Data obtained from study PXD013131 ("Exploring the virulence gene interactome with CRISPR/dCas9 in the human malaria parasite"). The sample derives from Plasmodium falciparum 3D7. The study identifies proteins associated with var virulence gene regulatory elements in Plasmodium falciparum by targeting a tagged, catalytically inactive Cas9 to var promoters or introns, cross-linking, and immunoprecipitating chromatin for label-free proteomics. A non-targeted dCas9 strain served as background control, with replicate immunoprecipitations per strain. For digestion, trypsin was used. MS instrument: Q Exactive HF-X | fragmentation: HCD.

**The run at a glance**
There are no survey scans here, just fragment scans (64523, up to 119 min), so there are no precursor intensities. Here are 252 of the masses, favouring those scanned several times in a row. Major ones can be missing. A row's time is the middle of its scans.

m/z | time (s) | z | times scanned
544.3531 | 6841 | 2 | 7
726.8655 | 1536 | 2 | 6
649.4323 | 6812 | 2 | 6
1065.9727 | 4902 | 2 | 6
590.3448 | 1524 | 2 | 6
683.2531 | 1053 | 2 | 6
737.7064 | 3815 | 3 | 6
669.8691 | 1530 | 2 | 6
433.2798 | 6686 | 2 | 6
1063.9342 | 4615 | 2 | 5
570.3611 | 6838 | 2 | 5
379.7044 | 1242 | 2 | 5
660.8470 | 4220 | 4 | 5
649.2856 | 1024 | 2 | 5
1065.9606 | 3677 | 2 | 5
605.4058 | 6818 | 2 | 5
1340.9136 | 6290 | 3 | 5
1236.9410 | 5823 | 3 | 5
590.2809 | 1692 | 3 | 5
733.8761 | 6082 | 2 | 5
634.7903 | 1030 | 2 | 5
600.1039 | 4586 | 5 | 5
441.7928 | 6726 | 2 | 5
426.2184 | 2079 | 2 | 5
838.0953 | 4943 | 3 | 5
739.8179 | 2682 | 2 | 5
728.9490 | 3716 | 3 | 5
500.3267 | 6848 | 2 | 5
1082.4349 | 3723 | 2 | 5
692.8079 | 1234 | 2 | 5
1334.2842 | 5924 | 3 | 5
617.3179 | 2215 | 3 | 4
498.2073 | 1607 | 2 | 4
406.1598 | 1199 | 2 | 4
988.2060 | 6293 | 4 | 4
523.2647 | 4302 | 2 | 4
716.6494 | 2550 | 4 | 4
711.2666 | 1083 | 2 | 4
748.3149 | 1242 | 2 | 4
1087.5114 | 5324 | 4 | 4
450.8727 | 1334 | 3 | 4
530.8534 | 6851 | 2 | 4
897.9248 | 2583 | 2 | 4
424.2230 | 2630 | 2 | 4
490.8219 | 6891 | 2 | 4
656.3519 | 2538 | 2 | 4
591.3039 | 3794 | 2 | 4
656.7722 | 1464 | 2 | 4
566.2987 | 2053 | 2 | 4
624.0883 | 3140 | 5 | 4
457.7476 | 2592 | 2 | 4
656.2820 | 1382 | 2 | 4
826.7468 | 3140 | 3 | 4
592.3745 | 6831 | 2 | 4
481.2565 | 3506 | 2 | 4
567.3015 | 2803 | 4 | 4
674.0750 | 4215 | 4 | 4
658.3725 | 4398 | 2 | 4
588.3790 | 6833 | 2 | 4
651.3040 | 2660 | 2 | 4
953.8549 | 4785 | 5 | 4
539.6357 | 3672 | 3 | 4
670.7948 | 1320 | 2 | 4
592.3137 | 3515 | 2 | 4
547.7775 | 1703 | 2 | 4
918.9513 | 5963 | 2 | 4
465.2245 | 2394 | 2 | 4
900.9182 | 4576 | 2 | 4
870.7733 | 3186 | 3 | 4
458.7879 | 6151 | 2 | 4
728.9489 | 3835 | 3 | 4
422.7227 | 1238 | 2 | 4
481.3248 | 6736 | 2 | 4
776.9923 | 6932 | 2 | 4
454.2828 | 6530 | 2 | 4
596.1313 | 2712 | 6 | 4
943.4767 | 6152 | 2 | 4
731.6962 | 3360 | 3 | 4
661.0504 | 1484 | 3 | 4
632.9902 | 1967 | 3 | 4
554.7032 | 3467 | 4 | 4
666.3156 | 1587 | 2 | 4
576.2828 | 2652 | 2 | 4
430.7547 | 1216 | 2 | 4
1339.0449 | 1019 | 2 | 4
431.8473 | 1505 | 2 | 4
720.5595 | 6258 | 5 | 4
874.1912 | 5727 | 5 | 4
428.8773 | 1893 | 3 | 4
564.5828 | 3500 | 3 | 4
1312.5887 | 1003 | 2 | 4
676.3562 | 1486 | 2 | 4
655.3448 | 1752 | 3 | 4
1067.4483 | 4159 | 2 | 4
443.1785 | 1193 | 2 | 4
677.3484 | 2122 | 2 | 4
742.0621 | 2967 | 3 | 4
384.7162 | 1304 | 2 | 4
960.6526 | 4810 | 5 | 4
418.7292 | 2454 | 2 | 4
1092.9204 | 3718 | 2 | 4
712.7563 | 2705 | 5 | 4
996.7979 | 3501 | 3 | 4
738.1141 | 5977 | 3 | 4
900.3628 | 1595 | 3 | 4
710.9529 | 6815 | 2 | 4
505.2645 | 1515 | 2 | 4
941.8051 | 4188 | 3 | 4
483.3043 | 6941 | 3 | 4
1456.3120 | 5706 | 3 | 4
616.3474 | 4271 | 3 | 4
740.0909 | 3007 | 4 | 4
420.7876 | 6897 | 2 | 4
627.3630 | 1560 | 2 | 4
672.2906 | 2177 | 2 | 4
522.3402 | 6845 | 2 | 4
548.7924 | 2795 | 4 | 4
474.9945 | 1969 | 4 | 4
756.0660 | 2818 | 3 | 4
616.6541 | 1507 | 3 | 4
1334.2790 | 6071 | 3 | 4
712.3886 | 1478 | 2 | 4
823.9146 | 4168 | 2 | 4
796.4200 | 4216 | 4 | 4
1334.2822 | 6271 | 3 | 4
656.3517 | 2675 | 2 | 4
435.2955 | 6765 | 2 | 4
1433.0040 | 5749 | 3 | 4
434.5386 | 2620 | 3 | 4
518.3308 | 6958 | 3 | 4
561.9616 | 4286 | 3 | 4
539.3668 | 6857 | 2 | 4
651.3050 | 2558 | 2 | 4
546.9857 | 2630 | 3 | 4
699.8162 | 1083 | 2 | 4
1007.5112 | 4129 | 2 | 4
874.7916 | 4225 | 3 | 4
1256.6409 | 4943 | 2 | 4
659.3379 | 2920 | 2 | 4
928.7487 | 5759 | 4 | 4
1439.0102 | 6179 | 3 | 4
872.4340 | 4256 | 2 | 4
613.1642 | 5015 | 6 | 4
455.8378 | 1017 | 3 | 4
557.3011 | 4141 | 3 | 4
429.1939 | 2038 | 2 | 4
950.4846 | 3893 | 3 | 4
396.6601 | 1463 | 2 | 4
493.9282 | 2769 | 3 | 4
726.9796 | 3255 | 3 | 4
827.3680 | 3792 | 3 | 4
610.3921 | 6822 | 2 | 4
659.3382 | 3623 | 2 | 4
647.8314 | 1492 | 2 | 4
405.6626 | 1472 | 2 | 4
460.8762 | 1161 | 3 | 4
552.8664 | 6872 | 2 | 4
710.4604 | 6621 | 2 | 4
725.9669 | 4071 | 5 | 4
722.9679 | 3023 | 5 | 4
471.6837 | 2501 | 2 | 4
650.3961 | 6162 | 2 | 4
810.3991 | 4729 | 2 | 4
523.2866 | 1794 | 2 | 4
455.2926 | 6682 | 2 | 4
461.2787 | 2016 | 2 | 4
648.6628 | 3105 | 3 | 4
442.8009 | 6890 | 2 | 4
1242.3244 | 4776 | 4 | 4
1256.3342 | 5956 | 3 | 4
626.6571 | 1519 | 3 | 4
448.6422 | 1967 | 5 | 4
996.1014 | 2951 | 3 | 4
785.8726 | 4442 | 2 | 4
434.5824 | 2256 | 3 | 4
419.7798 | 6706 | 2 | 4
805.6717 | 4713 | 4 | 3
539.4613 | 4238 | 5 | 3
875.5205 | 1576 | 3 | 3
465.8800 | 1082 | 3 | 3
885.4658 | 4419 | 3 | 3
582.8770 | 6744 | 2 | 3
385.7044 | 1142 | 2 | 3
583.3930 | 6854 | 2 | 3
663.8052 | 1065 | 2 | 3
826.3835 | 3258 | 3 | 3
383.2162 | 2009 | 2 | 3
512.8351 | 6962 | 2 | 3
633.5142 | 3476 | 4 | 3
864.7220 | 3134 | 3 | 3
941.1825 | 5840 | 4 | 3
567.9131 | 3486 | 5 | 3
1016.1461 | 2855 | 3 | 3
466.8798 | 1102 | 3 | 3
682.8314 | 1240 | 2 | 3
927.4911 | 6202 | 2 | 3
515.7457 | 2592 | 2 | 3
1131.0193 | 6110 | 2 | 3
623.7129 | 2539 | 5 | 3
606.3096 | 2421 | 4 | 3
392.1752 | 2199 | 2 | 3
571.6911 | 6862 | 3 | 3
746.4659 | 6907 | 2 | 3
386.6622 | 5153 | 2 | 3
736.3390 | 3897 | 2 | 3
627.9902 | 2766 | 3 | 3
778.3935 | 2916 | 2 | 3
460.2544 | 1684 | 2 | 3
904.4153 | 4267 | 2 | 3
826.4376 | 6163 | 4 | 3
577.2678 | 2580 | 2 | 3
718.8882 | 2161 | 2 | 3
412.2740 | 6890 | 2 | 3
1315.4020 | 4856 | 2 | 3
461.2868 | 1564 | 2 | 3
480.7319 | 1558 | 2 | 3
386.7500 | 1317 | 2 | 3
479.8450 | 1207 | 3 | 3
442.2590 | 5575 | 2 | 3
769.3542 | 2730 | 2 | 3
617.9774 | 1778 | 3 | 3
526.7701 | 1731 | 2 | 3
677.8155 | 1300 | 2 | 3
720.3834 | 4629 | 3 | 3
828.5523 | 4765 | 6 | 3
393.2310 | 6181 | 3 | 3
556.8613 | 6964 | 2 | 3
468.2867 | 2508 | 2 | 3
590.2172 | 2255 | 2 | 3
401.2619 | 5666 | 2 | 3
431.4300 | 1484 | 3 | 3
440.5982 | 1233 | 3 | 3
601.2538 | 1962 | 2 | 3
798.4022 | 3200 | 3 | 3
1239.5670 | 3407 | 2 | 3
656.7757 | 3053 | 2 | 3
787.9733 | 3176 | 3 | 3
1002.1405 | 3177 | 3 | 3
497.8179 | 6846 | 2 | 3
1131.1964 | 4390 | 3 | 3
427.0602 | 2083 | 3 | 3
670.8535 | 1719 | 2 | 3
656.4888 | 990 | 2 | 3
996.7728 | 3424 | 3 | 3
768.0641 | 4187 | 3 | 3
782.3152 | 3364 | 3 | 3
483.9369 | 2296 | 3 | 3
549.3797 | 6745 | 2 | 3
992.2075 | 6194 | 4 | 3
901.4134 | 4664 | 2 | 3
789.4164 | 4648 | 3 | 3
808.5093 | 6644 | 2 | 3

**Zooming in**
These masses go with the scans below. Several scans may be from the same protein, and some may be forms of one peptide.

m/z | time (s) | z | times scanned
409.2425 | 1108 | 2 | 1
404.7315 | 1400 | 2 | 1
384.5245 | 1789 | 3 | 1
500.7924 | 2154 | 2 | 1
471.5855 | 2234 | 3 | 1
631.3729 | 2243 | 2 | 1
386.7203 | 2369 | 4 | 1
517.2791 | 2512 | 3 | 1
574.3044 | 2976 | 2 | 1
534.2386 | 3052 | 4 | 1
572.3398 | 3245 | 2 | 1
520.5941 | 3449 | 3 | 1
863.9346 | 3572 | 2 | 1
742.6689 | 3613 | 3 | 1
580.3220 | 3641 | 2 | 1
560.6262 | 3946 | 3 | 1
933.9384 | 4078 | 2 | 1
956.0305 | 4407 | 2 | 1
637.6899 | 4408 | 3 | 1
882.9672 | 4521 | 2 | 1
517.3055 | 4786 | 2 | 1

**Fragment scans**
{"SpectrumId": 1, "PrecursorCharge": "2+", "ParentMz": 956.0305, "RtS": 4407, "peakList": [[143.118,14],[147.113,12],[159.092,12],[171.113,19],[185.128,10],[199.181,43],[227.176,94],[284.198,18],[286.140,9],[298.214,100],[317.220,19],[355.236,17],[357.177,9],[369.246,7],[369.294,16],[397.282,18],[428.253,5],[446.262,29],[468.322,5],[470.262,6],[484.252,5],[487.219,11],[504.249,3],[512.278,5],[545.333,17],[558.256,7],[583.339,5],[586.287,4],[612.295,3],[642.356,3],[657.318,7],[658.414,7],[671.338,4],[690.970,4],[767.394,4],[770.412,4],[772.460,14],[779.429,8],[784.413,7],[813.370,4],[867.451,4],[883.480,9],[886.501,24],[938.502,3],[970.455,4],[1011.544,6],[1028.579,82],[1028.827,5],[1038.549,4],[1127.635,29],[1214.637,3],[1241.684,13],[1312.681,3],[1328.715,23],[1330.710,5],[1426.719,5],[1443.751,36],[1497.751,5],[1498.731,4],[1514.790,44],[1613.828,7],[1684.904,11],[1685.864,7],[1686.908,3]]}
Candidate: ILAVADSNVAANNLVEGLK
Match confidence: 99%
Marked peaks:
- 147.11: y1+
- 317.22: y3+
- 446.26: y4+
- 545.33: y5+
- 658.41: y6+
- 772.46: y7+
- 886.50: y8+
- 1028.58: y10+
- 1127.64: y11+
- 1241.68: y12+
- 1328.72: y13+
- 1443.75: y14+
- 1514.79: y15+
- 1613.83: y16+
- 1684.90: y17+
- 227.18: b2+
- 298.21: b3+
- 397.28: b4+
- 468.32: b5+
- 583.34: b6+
- 784.41: b8+
- 883.48: b9+
- 428.25: y4-H2O+
- 470.26: y9-H2O++
- 1011.54: y10-NH3+
- 1426.72: y14-NH3+
- 1497.75: y15-NH3+
- 767.39: b8-NH3+
- 199.18: a2+
- 143.12: int. AV-CO
- 171.11: int. AV
- 185.13: int. LA
- 284.20: int. LAV
- 286.14: int. VAD
- 355.24: int. LAVA
- 357.18: int. AVAD

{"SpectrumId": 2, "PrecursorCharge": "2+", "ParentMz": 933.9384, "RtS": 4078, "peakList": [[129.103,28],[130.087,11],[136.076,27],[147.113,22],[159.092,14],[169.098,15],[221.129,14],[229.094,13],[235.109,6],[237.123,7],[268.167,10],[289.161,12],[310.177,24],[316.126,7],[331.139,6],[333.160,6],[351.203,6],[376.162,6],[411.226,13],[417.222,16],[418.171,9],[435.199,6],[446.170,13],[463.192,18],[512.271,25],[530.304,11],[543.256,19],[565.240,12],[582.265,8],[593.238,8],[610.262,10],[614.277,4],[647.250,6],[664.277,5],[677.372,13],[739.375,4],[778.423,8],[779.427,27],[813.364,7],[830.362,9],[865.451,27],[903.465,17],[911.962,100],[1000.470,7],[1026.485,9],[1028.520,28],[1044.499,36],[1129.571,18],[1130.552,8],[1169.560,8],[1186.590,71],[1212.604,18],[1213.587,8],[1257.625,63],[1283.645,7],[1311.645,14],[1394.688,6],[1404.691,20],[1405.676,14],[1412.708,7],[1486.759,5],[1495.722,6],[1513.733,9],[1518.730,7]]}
Candidate: FSNNFAGTYSTFIQNR
Match confidence: 99%
Marked peaks:
- 289.16: y2+
- 417.22: y3+
- 530.30: y4+
- 677.37: y5+
- 778.42: y6+
- 865.45: y7+
- 1028.52: y8+
- 1129.57: y9+
- 1186.59: y10+
- 1257.63: y11+
- 1404.69: y12+
- 1518.73: y13+
- 235.11: b2+
- 463.19: b4+
- 610.26: b5+
- 1169.56: y10-NH3+
- 331.14: b3-H2O+
- 446.17: b4-NH3+
- 593.24: b5-NH3+
- 664.28: b6-NH3+
- 435.20: a4+
- 582.27: a5+
- 316.13: int. SNN
- 376.16: int. NNF
- 136.08: immonium Y

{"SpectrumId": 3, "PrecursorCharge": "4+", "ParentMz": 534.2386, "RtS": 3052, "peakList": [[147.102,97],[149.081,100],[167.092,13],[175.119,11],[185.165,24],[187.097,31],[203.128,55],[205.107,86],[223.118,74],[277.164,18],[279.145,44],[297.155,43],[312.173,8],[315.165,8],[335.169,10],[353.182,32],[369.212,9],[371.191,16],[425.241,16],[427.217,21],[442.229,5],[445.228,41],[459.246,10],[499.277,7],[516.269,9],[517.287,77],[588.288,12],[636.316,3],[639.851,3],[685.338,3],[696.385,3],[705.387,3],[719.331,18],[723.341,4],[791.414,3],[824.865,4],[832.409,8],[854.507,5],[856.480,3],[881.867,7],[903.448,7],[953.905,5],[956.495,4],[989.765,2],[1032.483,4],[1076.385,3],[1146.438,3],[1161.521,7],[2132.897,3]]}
Candidate: VGAGSDSDFHEEAIMEFHR
Match confidence: 90%
Marked peaks:
- 175.12: y1+
- 312.17: y2+
- 459.25: y3+
- 588.29: y4+
- 719.33: y5+
- 832.41: y6+
- 903.45: y7+
- 1032.48: y8+
- 1161.52: y9+
- 723.34: y11++
- 881.87: y14++
- 953.91: y16++

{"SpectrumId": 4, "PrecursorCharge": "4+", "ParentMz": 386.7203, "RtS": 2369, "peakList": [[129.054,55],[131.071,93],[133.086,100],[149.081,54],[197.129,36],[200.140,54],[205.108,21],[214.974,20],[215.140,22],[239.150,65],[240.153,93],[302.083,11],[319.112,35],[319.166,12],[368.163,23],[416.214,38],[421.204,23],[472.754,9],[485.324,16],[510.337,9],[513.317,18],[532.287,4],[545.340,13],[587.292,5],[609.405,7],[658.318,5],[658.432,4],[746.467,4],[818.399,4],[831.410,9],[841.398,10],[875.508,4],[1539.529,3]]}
Candidate: GQIEIQEHVHLIK
Match confidence: 90%
Marked peaks:
- 510.34: y4+
- 609.41: y5+
- 746.47: y6+
- 875.51: y7+

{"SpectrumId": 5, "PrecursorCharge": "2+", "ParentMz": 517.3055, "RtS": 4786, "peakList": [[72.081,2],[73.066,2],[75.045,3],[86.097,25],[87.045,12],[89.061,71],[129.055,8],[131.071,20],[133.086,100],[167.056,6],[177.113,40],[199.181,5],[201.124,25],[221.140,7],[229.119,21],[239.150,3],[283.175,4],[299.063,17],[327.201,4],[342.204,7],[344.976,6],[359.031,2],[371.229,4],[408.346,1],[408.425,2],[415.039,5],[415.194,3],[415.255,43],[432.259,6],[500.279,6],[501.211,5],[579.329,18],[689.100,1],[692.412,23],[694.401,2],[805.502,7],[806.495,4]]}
Candidate: DLILFSAVR
Match confidence: 99%
Marked peaks:
- 432.26: y4+
- 579.33: y5+
- 692.41: y6+
- 805.50: y7+
- 229.12: b2+
- 342.20: b3+
- 201.12: a2+
- 72.08: immonium V
- 86.10: immonium L/I

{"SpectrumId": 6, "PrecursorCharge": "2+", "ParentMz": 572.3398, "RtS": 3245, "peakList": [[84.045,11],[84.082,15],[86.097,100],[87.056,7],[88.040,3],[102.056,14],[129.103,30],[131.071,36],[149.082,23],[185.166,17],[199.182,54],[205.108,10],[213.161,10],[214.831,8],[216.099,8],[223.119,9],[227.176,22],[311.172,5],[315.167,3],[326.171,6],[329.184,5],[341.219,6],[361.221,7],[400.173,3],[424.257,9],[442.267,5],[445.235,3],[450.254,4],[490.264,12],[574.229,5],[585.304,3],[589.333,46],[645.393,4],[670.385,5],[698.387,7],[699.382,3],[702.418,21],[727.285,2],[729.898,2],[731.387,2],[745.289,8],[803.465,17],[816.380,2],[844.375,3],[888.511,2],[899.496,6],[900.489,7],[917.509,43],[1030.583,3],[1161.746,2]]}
Candidate: LLNTIVEVSR
Match confidence: 99%
Marked peaks:
- 361.22: y3+
- 490.26: y4+
- 589.33: y5+
- 702.42: y6+
- 803.47: y7+
- 917.51: y8+
- 227.18: b2+
- 341.22: b3+
- 442.27: b4+
- 899.50: y8-H2O+
- 900.49: y8-NH3+
- 450.25: y8-H2O++
- 424.26: b4-H2O+
- 199.18: a2+
- 185.17: int. IV-CO
- 213.16: int. IV
- 216.10: int. NT
- 311.17: int. LNT-H2O
- 329.18: int. LNT
- 84.05: immonium E-H2O
- 86.10: immonium L/I
- 87.06: immonium N
- 102.06: immonium E

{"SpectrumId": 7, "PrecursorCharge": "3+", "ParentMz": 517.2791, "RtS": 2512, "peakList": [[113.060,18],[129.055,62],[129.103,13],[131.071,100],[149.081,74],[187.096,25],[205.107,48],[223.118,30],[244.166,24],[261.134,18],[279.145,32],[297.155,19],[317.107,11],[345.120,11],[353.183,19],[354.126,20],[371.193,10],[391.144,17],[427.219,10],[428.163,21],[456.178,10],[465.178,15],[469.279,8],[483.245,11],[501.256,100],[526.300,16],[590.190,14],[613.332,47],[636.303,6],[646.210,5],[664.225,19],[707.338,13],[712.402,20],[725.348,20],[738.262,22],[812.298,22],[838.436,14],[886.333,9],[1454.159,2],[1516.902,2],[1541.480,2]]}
Candidate: TPQPETAIVSGPQPK
Match confidence: 90%
Marked peaks:
- 244.17: y2+
- 469.28: y4+
- 526.30: y5+
- 613.33: y6+
- 712.40: y7+
- 725.35: b7+
- 838.44: b8+
- 129.10: y1-H2O+
- 636.30: b6-H2O+
- 707.34: b7-H2O+

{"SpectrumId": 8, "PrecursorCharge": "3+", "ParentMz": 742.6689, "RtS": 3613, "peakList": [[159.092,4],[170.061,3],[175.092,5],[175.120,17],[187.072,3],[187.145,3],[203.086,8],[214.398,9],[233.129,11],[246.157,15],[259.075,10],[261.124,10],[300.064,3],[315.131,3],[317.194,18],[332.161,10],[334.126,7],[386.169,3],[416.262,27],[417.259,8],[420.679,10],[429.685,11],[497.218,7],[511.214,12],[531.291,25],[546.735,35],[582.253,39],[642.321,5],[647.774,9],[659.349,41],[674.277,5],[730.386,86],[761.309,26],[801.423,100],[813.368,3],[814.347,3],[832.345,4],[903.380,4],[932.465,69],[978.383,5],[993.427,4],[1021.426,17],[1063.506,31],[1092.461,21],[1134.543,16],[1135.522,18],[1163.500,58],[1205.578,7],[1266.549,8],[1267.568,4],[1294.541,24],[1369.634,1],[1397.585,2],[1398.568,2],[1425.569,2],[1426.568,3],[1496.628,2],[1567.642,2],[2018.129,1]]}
Candidate: ADRDESSPYAAMMAAQDVAAR
Match confidence: 99%
Marked peaks:
- 175.12: y1+
- 246.16: y2+
- 317.19: y3+
- 416.26: y4+
- 531.29: y5+
- 659.35: y6+
- 730.39: y7+
- 801.42: y8+
- 932.47: y9+
- 1063.51: y10+
- 1134.54: y11+
- 1205.58: y12+
- 187.07: b2+
- 674.28: b6+
- 761.31: b7+
- 429.69: b8++
- 1021.43: b9+
- 511.21: b9++
- 1092.46: b10+
- 546.74: b10++
- 1163.50: b11+
- 582.25: b11++
- 1294.54: b12+
- 647.77: b12++
- 1425.57: b13+
- 1496.63: b14+
- 1567.64: b15+
- 642.32: y6-NH3+
- 420.68: b8-H2O++
- 993.43: a9+
- 1266.55: a12+
- 1397.59: a13+
- 175.09: int. AM-CO
- 203.09: int. AM
- 233.13: int. PY-CO
- 261.12: int. PY
- 315.13: int. AQD
- 332.16: int. PYA
- 334.13: int. AMM
- 386.17: int. AAQD
- 1426.57: b13+ isotope

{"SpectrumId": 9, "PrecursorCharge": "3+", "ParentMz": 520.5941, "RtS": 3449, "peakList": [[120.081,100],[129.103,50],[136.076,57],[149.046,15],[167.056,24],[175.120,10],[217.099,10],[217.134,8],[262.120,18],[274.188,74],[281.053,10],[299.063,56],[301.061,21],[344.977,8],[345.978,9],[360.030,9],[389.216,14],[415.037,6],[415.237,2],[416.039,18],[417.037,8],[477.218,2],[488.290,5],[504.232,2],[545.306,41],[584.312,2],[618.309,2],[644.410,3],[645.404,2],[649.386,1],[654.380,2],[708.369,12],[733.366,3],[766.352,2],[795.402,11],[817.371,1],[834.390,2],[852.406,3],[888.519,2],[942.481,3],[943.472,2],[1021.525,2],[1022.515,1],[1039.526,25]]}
Candidate: FNMKPFSYGVDVR
Match confidence: 99%
Marked peaks:
- 175.12: y1+
- 274.19: y2+
- 389.22: y3+
- 488.29: y4+
- 545.31: y5+
- 708.37: y6+
- 795.40: y7+
- 1039.53: y9+
- 584.31: y10++
- 262.12: b2+
- 618.31: b5+
- 852.41: b7+
- 504.23: b4-NH3+
- 120.08: immonium F
- 136.08: immonium Y

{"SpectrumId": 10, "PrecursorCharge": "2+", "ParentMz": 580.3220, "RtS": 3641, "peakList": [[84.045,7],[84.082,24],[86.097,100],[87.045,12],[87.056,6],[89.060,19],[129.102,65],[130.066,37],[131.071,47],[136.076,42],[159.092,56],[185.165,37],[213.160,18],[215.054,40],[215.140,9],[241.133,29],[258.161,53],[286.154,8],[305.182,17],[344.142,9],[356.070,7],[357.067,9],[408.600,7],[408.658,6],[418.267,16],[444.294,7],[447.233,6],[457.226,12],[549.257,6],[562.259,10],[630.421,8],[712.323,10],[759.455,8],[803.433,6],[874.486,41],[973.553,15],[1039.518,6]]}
Candidate: WVDEVIIGTK
Match confidence: 99%
Marked peaks:
- 305.18: y3+
- 418.27: y4+
- 630.42: y6+
- 759.46: y7+
- 874.49: y8+
- 973.55: y9+
- 286.15: b2+
- 129.10: y1-H2O+
- 258.16: a2+
- 344.14: int. VDE
- 457.23: int. DEVI
- 84.05: immonium E-H2O
- 84.08: immonium K-NH3
- 86.10: immonium L/I
- 159.09: immonium W

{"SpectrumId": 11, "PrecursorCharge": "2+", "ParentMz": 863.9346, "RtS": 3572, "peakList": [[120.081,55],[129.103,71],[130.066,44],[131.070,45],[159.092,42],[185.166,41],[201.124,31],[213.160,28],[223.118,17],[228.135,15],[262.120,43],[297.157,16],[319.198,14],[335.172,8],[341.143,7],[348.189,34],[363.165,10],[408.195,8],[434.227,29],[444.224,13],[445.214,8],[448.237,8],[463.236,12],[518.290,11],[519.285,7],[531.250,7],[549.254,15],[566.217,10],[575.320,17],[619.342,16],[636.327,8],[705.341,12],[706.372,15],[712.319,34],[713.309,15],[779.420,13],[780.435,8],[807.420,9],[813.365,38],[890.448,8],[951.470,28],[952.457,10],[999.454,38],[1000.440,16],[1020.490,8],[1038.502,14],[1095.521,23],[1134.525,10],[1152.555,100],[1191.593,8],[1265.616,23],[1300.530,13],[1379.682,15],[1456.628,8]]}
Candidate: SIFNLGGSSGTSTGLSGGK
Match confidence: 99%
Marked peaks:
- 518.29: y6+
- 619.34: y7+
- 706.37: y8+
- 807.42: y9+
- 951.47: y11+
- 1038.50: y12+
- 1095.52: y13+
- 1152.56: y14+
- 1265.62: y15+
- 201.12: b2+
- 348.19: b3+
- 575.32: b5+
- 1379.68: b15+
- 129.10: y1-H2O+
- 1020.49: y12-H2O+
- 1134.53: y14-H2O+
- 444.22: b4-H2O+
- 445.21: b4-NH3+
- 228.14: int. LGG
- 120.08: immonium F

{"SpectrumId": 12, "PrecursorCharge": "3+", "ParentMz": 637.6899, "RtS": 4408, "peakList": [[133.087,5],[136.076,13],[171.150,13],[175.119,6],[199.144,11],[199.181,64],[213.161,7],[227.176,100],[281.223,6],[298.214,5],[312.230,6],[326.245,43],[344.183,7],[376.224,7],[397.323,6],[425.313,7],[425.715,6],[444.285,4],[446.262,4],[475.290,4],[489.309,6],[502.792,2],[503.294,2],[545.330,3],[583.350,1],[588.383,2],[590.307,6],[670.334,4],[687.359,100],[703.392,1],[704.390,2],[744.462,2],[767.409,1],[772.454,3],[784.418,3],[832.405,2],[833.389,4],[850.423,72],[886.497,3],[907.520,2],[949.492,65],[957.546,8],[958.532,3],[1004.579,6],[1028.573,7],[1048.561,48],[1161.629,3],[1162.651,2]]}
Same neutral mass as scan 1, in a different charge state and at about the same time. Recurring here: scan 1's b3+, b6+, b8+, y4+, y5+, y7+, y8+ and y10+.
Candidate: ILAVADSNVAANNLVEGLK
Match confidence: 99%
Marked peaks:
- 446.26: y4+
- 545.33: y5+
- 772.45: y7+
- 886.50: y8+
- 957.55: y9+
- 1028.57: y10+
- 227.18: b2+
- 298.21: b3+
- 583.35: b6+
- 784.42: b8+
- 767.41: b8-NH3+
- 199.18: a2+
Probably co-isolated: LLVVYPWTQR (2+, m/z 637.87): y1+ 175.12, b3+ 326.25, b4+ 425.31, y4+ 590.31, y5+ 687.36, y6+ 850.42, y7+ 949.49, y8+ 1048.56

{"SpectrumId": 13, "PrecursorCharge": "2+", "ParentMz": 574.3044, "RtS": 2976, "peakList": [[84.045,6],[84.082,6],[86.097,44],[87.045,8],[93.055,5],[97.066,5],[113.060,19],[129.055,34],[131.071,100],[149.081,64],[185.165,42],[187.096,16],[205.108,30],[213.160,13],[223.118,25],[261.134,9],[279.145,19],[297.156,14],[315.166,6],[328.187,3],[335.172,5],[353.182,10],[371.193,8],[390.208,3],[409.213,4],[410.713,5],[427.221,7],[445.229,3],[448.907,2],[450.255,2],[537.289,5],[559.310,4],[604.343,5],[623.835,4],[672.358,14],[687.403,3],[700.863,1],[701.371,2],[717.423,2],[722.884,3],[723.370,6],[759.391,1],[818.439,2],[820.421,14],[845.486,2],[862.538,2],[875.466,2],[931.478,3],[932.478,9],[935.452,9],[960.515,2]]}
Candidate: LVDPWSTTTK
Match confidence: 99%
Marked peaks:
- 450.26: y4+
- 537.29: y5+
- 723.37: y6+
- 820.42: y7+
- 410.71: y7++
- 935.45: y8+
- 213.16: b2+
- 328.19: b3+
- 353.18: y6-H2O++
- 185.17: a2+
- 84.08: immonium K-NH3
- 86.10: immonium L/I

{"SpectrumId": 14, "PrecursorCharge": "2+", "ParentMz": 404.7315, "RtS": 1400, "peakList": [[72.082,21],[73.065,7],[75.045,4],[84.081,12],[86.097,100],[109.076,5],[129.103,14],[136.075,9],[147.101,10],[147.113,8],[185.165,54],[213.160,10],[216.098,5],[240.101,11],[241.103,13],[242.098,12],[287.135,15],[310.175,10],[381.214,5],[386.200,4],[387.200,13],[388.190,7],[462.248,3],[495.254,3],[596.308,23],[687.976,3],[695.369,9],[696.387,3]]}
Candidate: IVTNAYK
Match confidence: 99%
Marked peaks:
- 147.11: y1+
- 310.18: y2+
- 381.21: y3+
- 495.25: y4+
- 596.31: y5+
- 695.37: y6+
- 213.16: b2+
- 129.10: y1-H2O+
- 185.17: a2+
- 216.10: int. TN
- 287.14: int. TNA
- 72.08: immonium V
- 84.08: immonium K-NH3
- 86.10: immonium L/I
- 136.08: immonium Y

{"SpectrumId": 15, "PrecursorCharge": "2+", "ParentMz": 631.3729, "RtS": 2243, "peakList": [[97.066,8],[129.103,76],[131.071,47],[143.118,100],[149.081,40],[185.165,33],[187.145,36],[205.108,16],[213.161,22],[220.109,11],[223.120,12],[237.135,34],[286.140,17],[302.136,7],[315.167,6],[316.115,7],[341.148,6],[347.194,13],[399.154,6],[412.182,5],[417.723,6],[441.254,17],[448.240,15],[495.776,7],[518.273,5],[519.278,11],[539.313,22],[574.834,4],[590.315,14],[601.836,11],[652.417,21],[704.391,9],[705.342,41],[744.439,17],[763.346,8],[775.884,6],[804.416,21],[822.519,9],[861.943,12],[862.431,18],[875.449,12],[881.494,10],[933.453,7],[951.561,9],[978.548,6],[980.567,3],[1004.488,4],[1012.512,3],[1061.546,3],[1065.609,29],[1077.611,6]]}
Candidate: IAPVHLLNTQR
Match confidence: 90%
Marked peaks:
- 518.27: y4+
- 744.44: y6+
- 881.49: y7+
- 441.25: y7++
- 980.57: y8+
- 1077.61: y9+
- 539.31: y9++
- 574.83: y10++

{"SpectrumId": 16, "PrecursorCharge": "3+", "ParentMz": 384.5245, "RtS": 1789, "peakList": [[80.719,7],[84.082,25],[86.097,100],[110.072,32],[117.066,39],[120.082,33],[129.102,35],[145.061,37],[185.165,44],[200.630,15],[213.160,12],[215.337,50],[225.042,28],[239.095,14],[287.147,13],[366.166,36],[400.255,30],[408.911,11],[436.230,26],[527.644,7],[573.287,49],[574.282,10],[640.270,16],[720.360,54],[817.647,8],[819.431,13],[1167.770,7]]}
Candidate: SGSTVFHNFR
Match confidence: 99%
Marked peaks:
- 436.23: y3+
- 573.29: y4+
- 287.15: y4++
- 720.36: y5+
- 819.43: y6+
- 145.06: b2+
- 117.07: a2+
- 110.07: immonium H
- 120.08: immonium F

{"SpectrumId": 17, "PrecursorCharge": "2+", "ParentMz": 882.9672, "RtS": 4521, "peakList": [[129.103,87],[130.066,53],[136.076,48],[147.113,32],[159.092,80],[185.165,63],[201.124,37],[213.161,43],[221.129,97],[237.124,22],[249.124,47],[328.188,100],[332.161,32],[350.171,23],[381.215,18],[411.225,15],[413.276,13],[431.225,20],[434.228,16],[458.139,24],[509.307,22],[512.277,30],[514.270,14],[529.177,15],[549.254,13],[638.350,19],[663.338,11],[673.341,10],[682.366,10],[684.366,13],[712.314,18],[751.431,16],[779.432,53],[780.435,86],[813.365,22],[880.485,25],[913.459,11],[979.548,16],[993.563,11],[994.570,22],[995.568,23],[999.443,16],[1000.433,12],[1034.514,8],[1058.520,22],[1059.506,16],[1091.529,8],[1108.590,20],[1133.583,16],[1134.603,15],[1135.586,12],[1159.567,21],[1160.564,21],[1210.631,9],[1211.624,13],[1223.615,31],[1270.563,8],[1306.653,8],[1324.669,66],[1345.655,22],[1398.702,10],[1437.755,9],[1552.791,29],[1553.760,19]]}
Candidate: VLDITDEDILEKFSK
Match confidence: 99%
Marked peaks:
- 147.11: y1+
- 381.22: y3+
- 509.31: y4+
- 638.35: y5+
- 751.43: y6+
- 979.55: y8+
- 1108.59: y9+
- 1223.62: y10+
- 1324.67: y11+
- 1437.76: y12+
- 1552.79: y13+
- 213.16: b2+
- 328.19: b3+
- 129.10: y1-H2O+
- 1306.65: y11-H2O+
- 185.17: a2+

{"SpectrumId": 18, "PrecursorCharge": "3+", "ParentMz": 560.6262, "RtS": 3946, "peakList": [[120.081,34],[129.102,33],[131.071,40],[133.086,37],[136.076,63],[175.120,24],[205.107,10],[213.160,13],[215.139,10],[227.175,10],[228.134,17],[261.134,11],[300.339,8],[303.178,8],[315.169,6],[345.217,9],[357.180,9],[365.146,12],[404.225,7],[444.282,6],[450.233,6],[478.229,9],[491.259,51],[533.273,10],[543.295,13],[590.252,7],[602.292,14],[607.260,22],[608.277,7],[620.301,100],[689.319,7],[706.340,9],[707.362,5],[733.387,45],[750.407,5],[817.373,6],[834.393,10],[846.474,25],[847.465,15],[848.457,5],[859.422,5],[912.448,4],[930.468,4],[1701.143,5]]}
Candidate: YSNLEVQLIESTQR
Match confidence: 99%
Marked peaks:
- 175.12: y1+
- 303.18: y2+
- 404.23: y3+
- 491.26: y4+
- 620.30: y5+
- 733.39: y6+
- 846.47: y7+
- 365.15: b3+
- 478.23: b4+
- 706.34: b6+
- 834.39: b7+
- 602.29: y5-H2O+
- 590.25: b5-NH3+
- 689.32: b6-NH3+
- 817.37: b7-NH3+
- 930.47: b8-NH3+
- 450.23: a4+
- 227.18: int. LI
- 228.13: int. NL
- 315.17: int. SNL
- 357.18: int. NLE
- 136.08: immonium Y

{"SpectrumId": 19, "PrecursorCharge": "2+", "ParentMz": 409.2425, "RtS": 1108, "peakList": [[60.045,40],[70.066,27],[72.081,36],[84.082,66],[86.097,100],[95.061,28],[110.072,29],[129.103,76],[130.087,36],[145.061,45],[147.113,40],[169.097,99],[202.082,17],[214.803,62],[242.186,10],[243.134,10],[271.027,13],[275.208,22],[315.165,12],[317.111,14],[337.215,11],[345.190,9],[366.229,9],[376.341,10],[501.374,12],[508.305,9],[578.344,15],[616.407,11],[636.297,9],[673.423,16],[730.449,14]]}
Candidate: SGGDIIKK
Match confidence: 99%
Marked peaks:
- 147.11: y1+
- 275.21: y2+
- 501.37: y4+
- 616.41: y5+
- 673.42: y6+
- 337.22: y6++
- 730.45: y7+
- 145.06: b2+
- 202.08: b3+
- 317.11: b4+
- 129.10: y1-H2O+
- 130.09: y1-NH3+
- 60.05: a1+
- 242.19: int. IK
- 84.08: immonium K-NH3
- 86.10: immonium L/I

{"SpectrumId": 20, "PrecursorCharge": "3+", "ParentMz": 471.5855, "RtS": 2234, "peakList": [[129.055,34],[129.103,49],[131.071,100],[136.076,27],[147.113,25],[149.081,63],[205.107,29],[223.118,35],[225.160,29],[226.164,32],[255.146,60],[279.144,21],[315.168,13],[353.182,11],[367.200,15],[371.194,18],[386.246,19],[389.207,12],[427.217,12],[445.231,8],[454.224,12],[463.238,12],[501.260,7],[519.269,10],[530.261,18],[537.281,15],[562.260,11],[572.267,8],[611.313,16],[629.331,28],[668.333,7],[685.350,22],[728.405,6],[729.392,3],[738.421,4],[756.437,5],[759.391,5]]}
Candidate: AKEENLVVYGYK
Match confidence: 99%
Marked peaks:
- 147.11: y1+
- 367.20: y3+
- 530.26: y4+
- 629.33: y5+
- 315.17: y5++
- 728.41: y6+
- 572.27: b5+
- 685.35: b6+
- 129.10: y1-H2O+
- 668.33: b6-NH3+
- 136.08: immonium Y

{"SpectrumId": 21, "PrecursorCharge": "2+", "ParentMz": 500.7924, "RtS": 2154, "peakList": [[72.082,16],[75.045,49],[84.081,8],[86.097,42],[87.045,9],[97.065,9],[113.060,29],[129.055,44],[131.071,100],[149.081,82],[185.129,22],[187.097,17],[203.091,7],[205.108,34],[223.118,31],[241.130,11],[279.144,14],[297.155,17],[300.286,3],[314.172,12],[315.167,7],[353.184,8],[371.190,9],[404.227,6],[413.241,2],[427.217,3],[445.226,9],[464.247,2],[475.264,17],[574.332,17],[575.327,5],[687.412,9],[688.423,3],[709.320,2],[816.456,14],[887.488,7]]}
Candidate: IAELVATQR
Match confidence: 99%
Marked peaks:
- 404.23: y3+
- 475.26: y4+
- 574.33: y5+
- 687.41: y6+
- 816.46: y7+
- 887.49: y8+
- 185.13: b2+
- 314.17: b3+
- 413.24: int. AELV
- 72.08: immonium V
- 86.10: immonium L/I

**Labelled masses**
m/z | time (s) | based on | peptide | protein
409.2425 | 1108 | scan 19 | SGGDIIKK | Ring-infected erythrocyte surface antigen (Q8I0U6)
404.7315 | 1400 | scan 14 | IVTNAYK | At4g15545-like C-terminal domain-containing protein (Q8I308)
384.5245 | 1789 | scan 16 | SGSTVFHNFR | Ring-infected erythrocyte surface antigen (Q8I0U6)
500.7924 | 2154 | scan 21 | IAELVATQR | Erythrocyte membrane-associated antigen (Q8IC35)
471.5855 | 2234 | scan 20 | AKEENLVVYGYK | 6-phosphogluconate dehydrogenase, decarboxylating (Q8IKT2)
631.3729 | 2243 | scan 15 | IAPVHLLNTQR | Erythrocyte membrane-associated antigen (Q8IC35)
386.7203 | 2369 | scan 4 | GQIEIQEHVHLIK | 60S acidic ribosomal protein P0 (Q8II61)
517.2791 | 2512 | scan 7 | TPQPETAIVSGPQPK | 40S ribosomal protein S11 (A0A5K1K925)
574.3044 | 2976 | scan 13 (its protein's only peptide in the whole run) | LVDPWSTTTK | Uncharacterized protein (C0H536) (rests on one peptide)
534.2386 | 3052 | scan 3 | VGAGSDSDFHEEAIMEFHR | Erythrocyte membrane-associated antigen (Q8IC35)
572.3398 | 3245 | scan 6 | LLNTIVEVSR | Erythrocyte membrane-associated antigen (Q8IC35)
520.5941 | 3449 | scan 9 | FNMKPFSYGVDVR | 60S acidic ribosomal protein P0 (Q8II61)
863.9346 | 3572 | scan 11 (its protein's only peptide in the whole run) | SIFNLGGSSGTSTGLSGGK | Nucleoporin NUP221, putative (Q8I398) (rests on one peptide)
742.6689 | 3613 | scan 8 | ADRDESSPYAAMMAAQDVAAR | 40S ribosomal protein S11 (A0A5K1K925)
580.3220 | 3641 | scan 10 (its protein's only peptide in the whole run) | WVDEVIIGTK | ethanolamine-phosphate cytidylyltransferase (Q8IDM2) (rests on one peptide)
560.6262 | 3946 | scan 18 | YSNLEVQLIESTQR | At4g15545-like C-terminal domain-containing protein (Q8I308)
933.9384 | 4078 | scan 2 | FSNNFAGTYSTFIQNR | Erythrocyte membrane-associated antigen (Q8IC35)
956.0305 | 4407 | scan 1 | ILAVADSNVAANNLVEGLK | Erythrocyte membrane-associated antigen (Q8IC35)
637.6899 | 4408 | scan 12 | ILAVADSNVAANNLVEGLK | Erythrocyte membrane-associated antigen (Q8IC35)
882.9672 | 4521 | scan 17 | VLDITDEDILEKFSK | 60S acidic ribosomal protein P0 (Q8II61)
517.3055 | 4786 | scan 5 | DLILFSAVR | Erythrocyte membrane-associated antigen (Q8IC35)

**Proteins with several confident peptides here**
- Scans 1, 2, 3, 5, 6, 12, 15 and 21: 7 peptides of Erythrocyte membrane-associated antigen (PF3D7_0703500, Q8IC35). These scans cover residues 218-233, 937-945, 1376-1385, 1840-1858, 1867-1885, 1999-2009 and 2145-2153 of its 2299 residues.
- Scans 4, 9 and 17: 3 peptides of 60S acidic ribosomal protein P0 (PF3D7_1130200, Q8II61). These scans cover residues 150-162, 178-190 and 203-217 of its 316 residues.
- Scans 7 and 8: 2 peptides of 40S ribosomal protein S11 (PF3D7_0516200, A0A5K1K925). These scans cover residues 8-22 and 64-84 of its 151 residues.
- Scans 14 and 18: 2 peptides of At4g15545-like C-terminal domain-containing protein (PF3D7_0914400, Q8I308). These scans cover residues 26-32 and 63-76 of its 249 residues.
- Scans 16 and 19: 2 peptides of Ring-infected erythrocyte surface antigen (PF3D7_0102200, Q8I0U6). These scans cover residues 184-191 and 556-565 of its 1085 residues.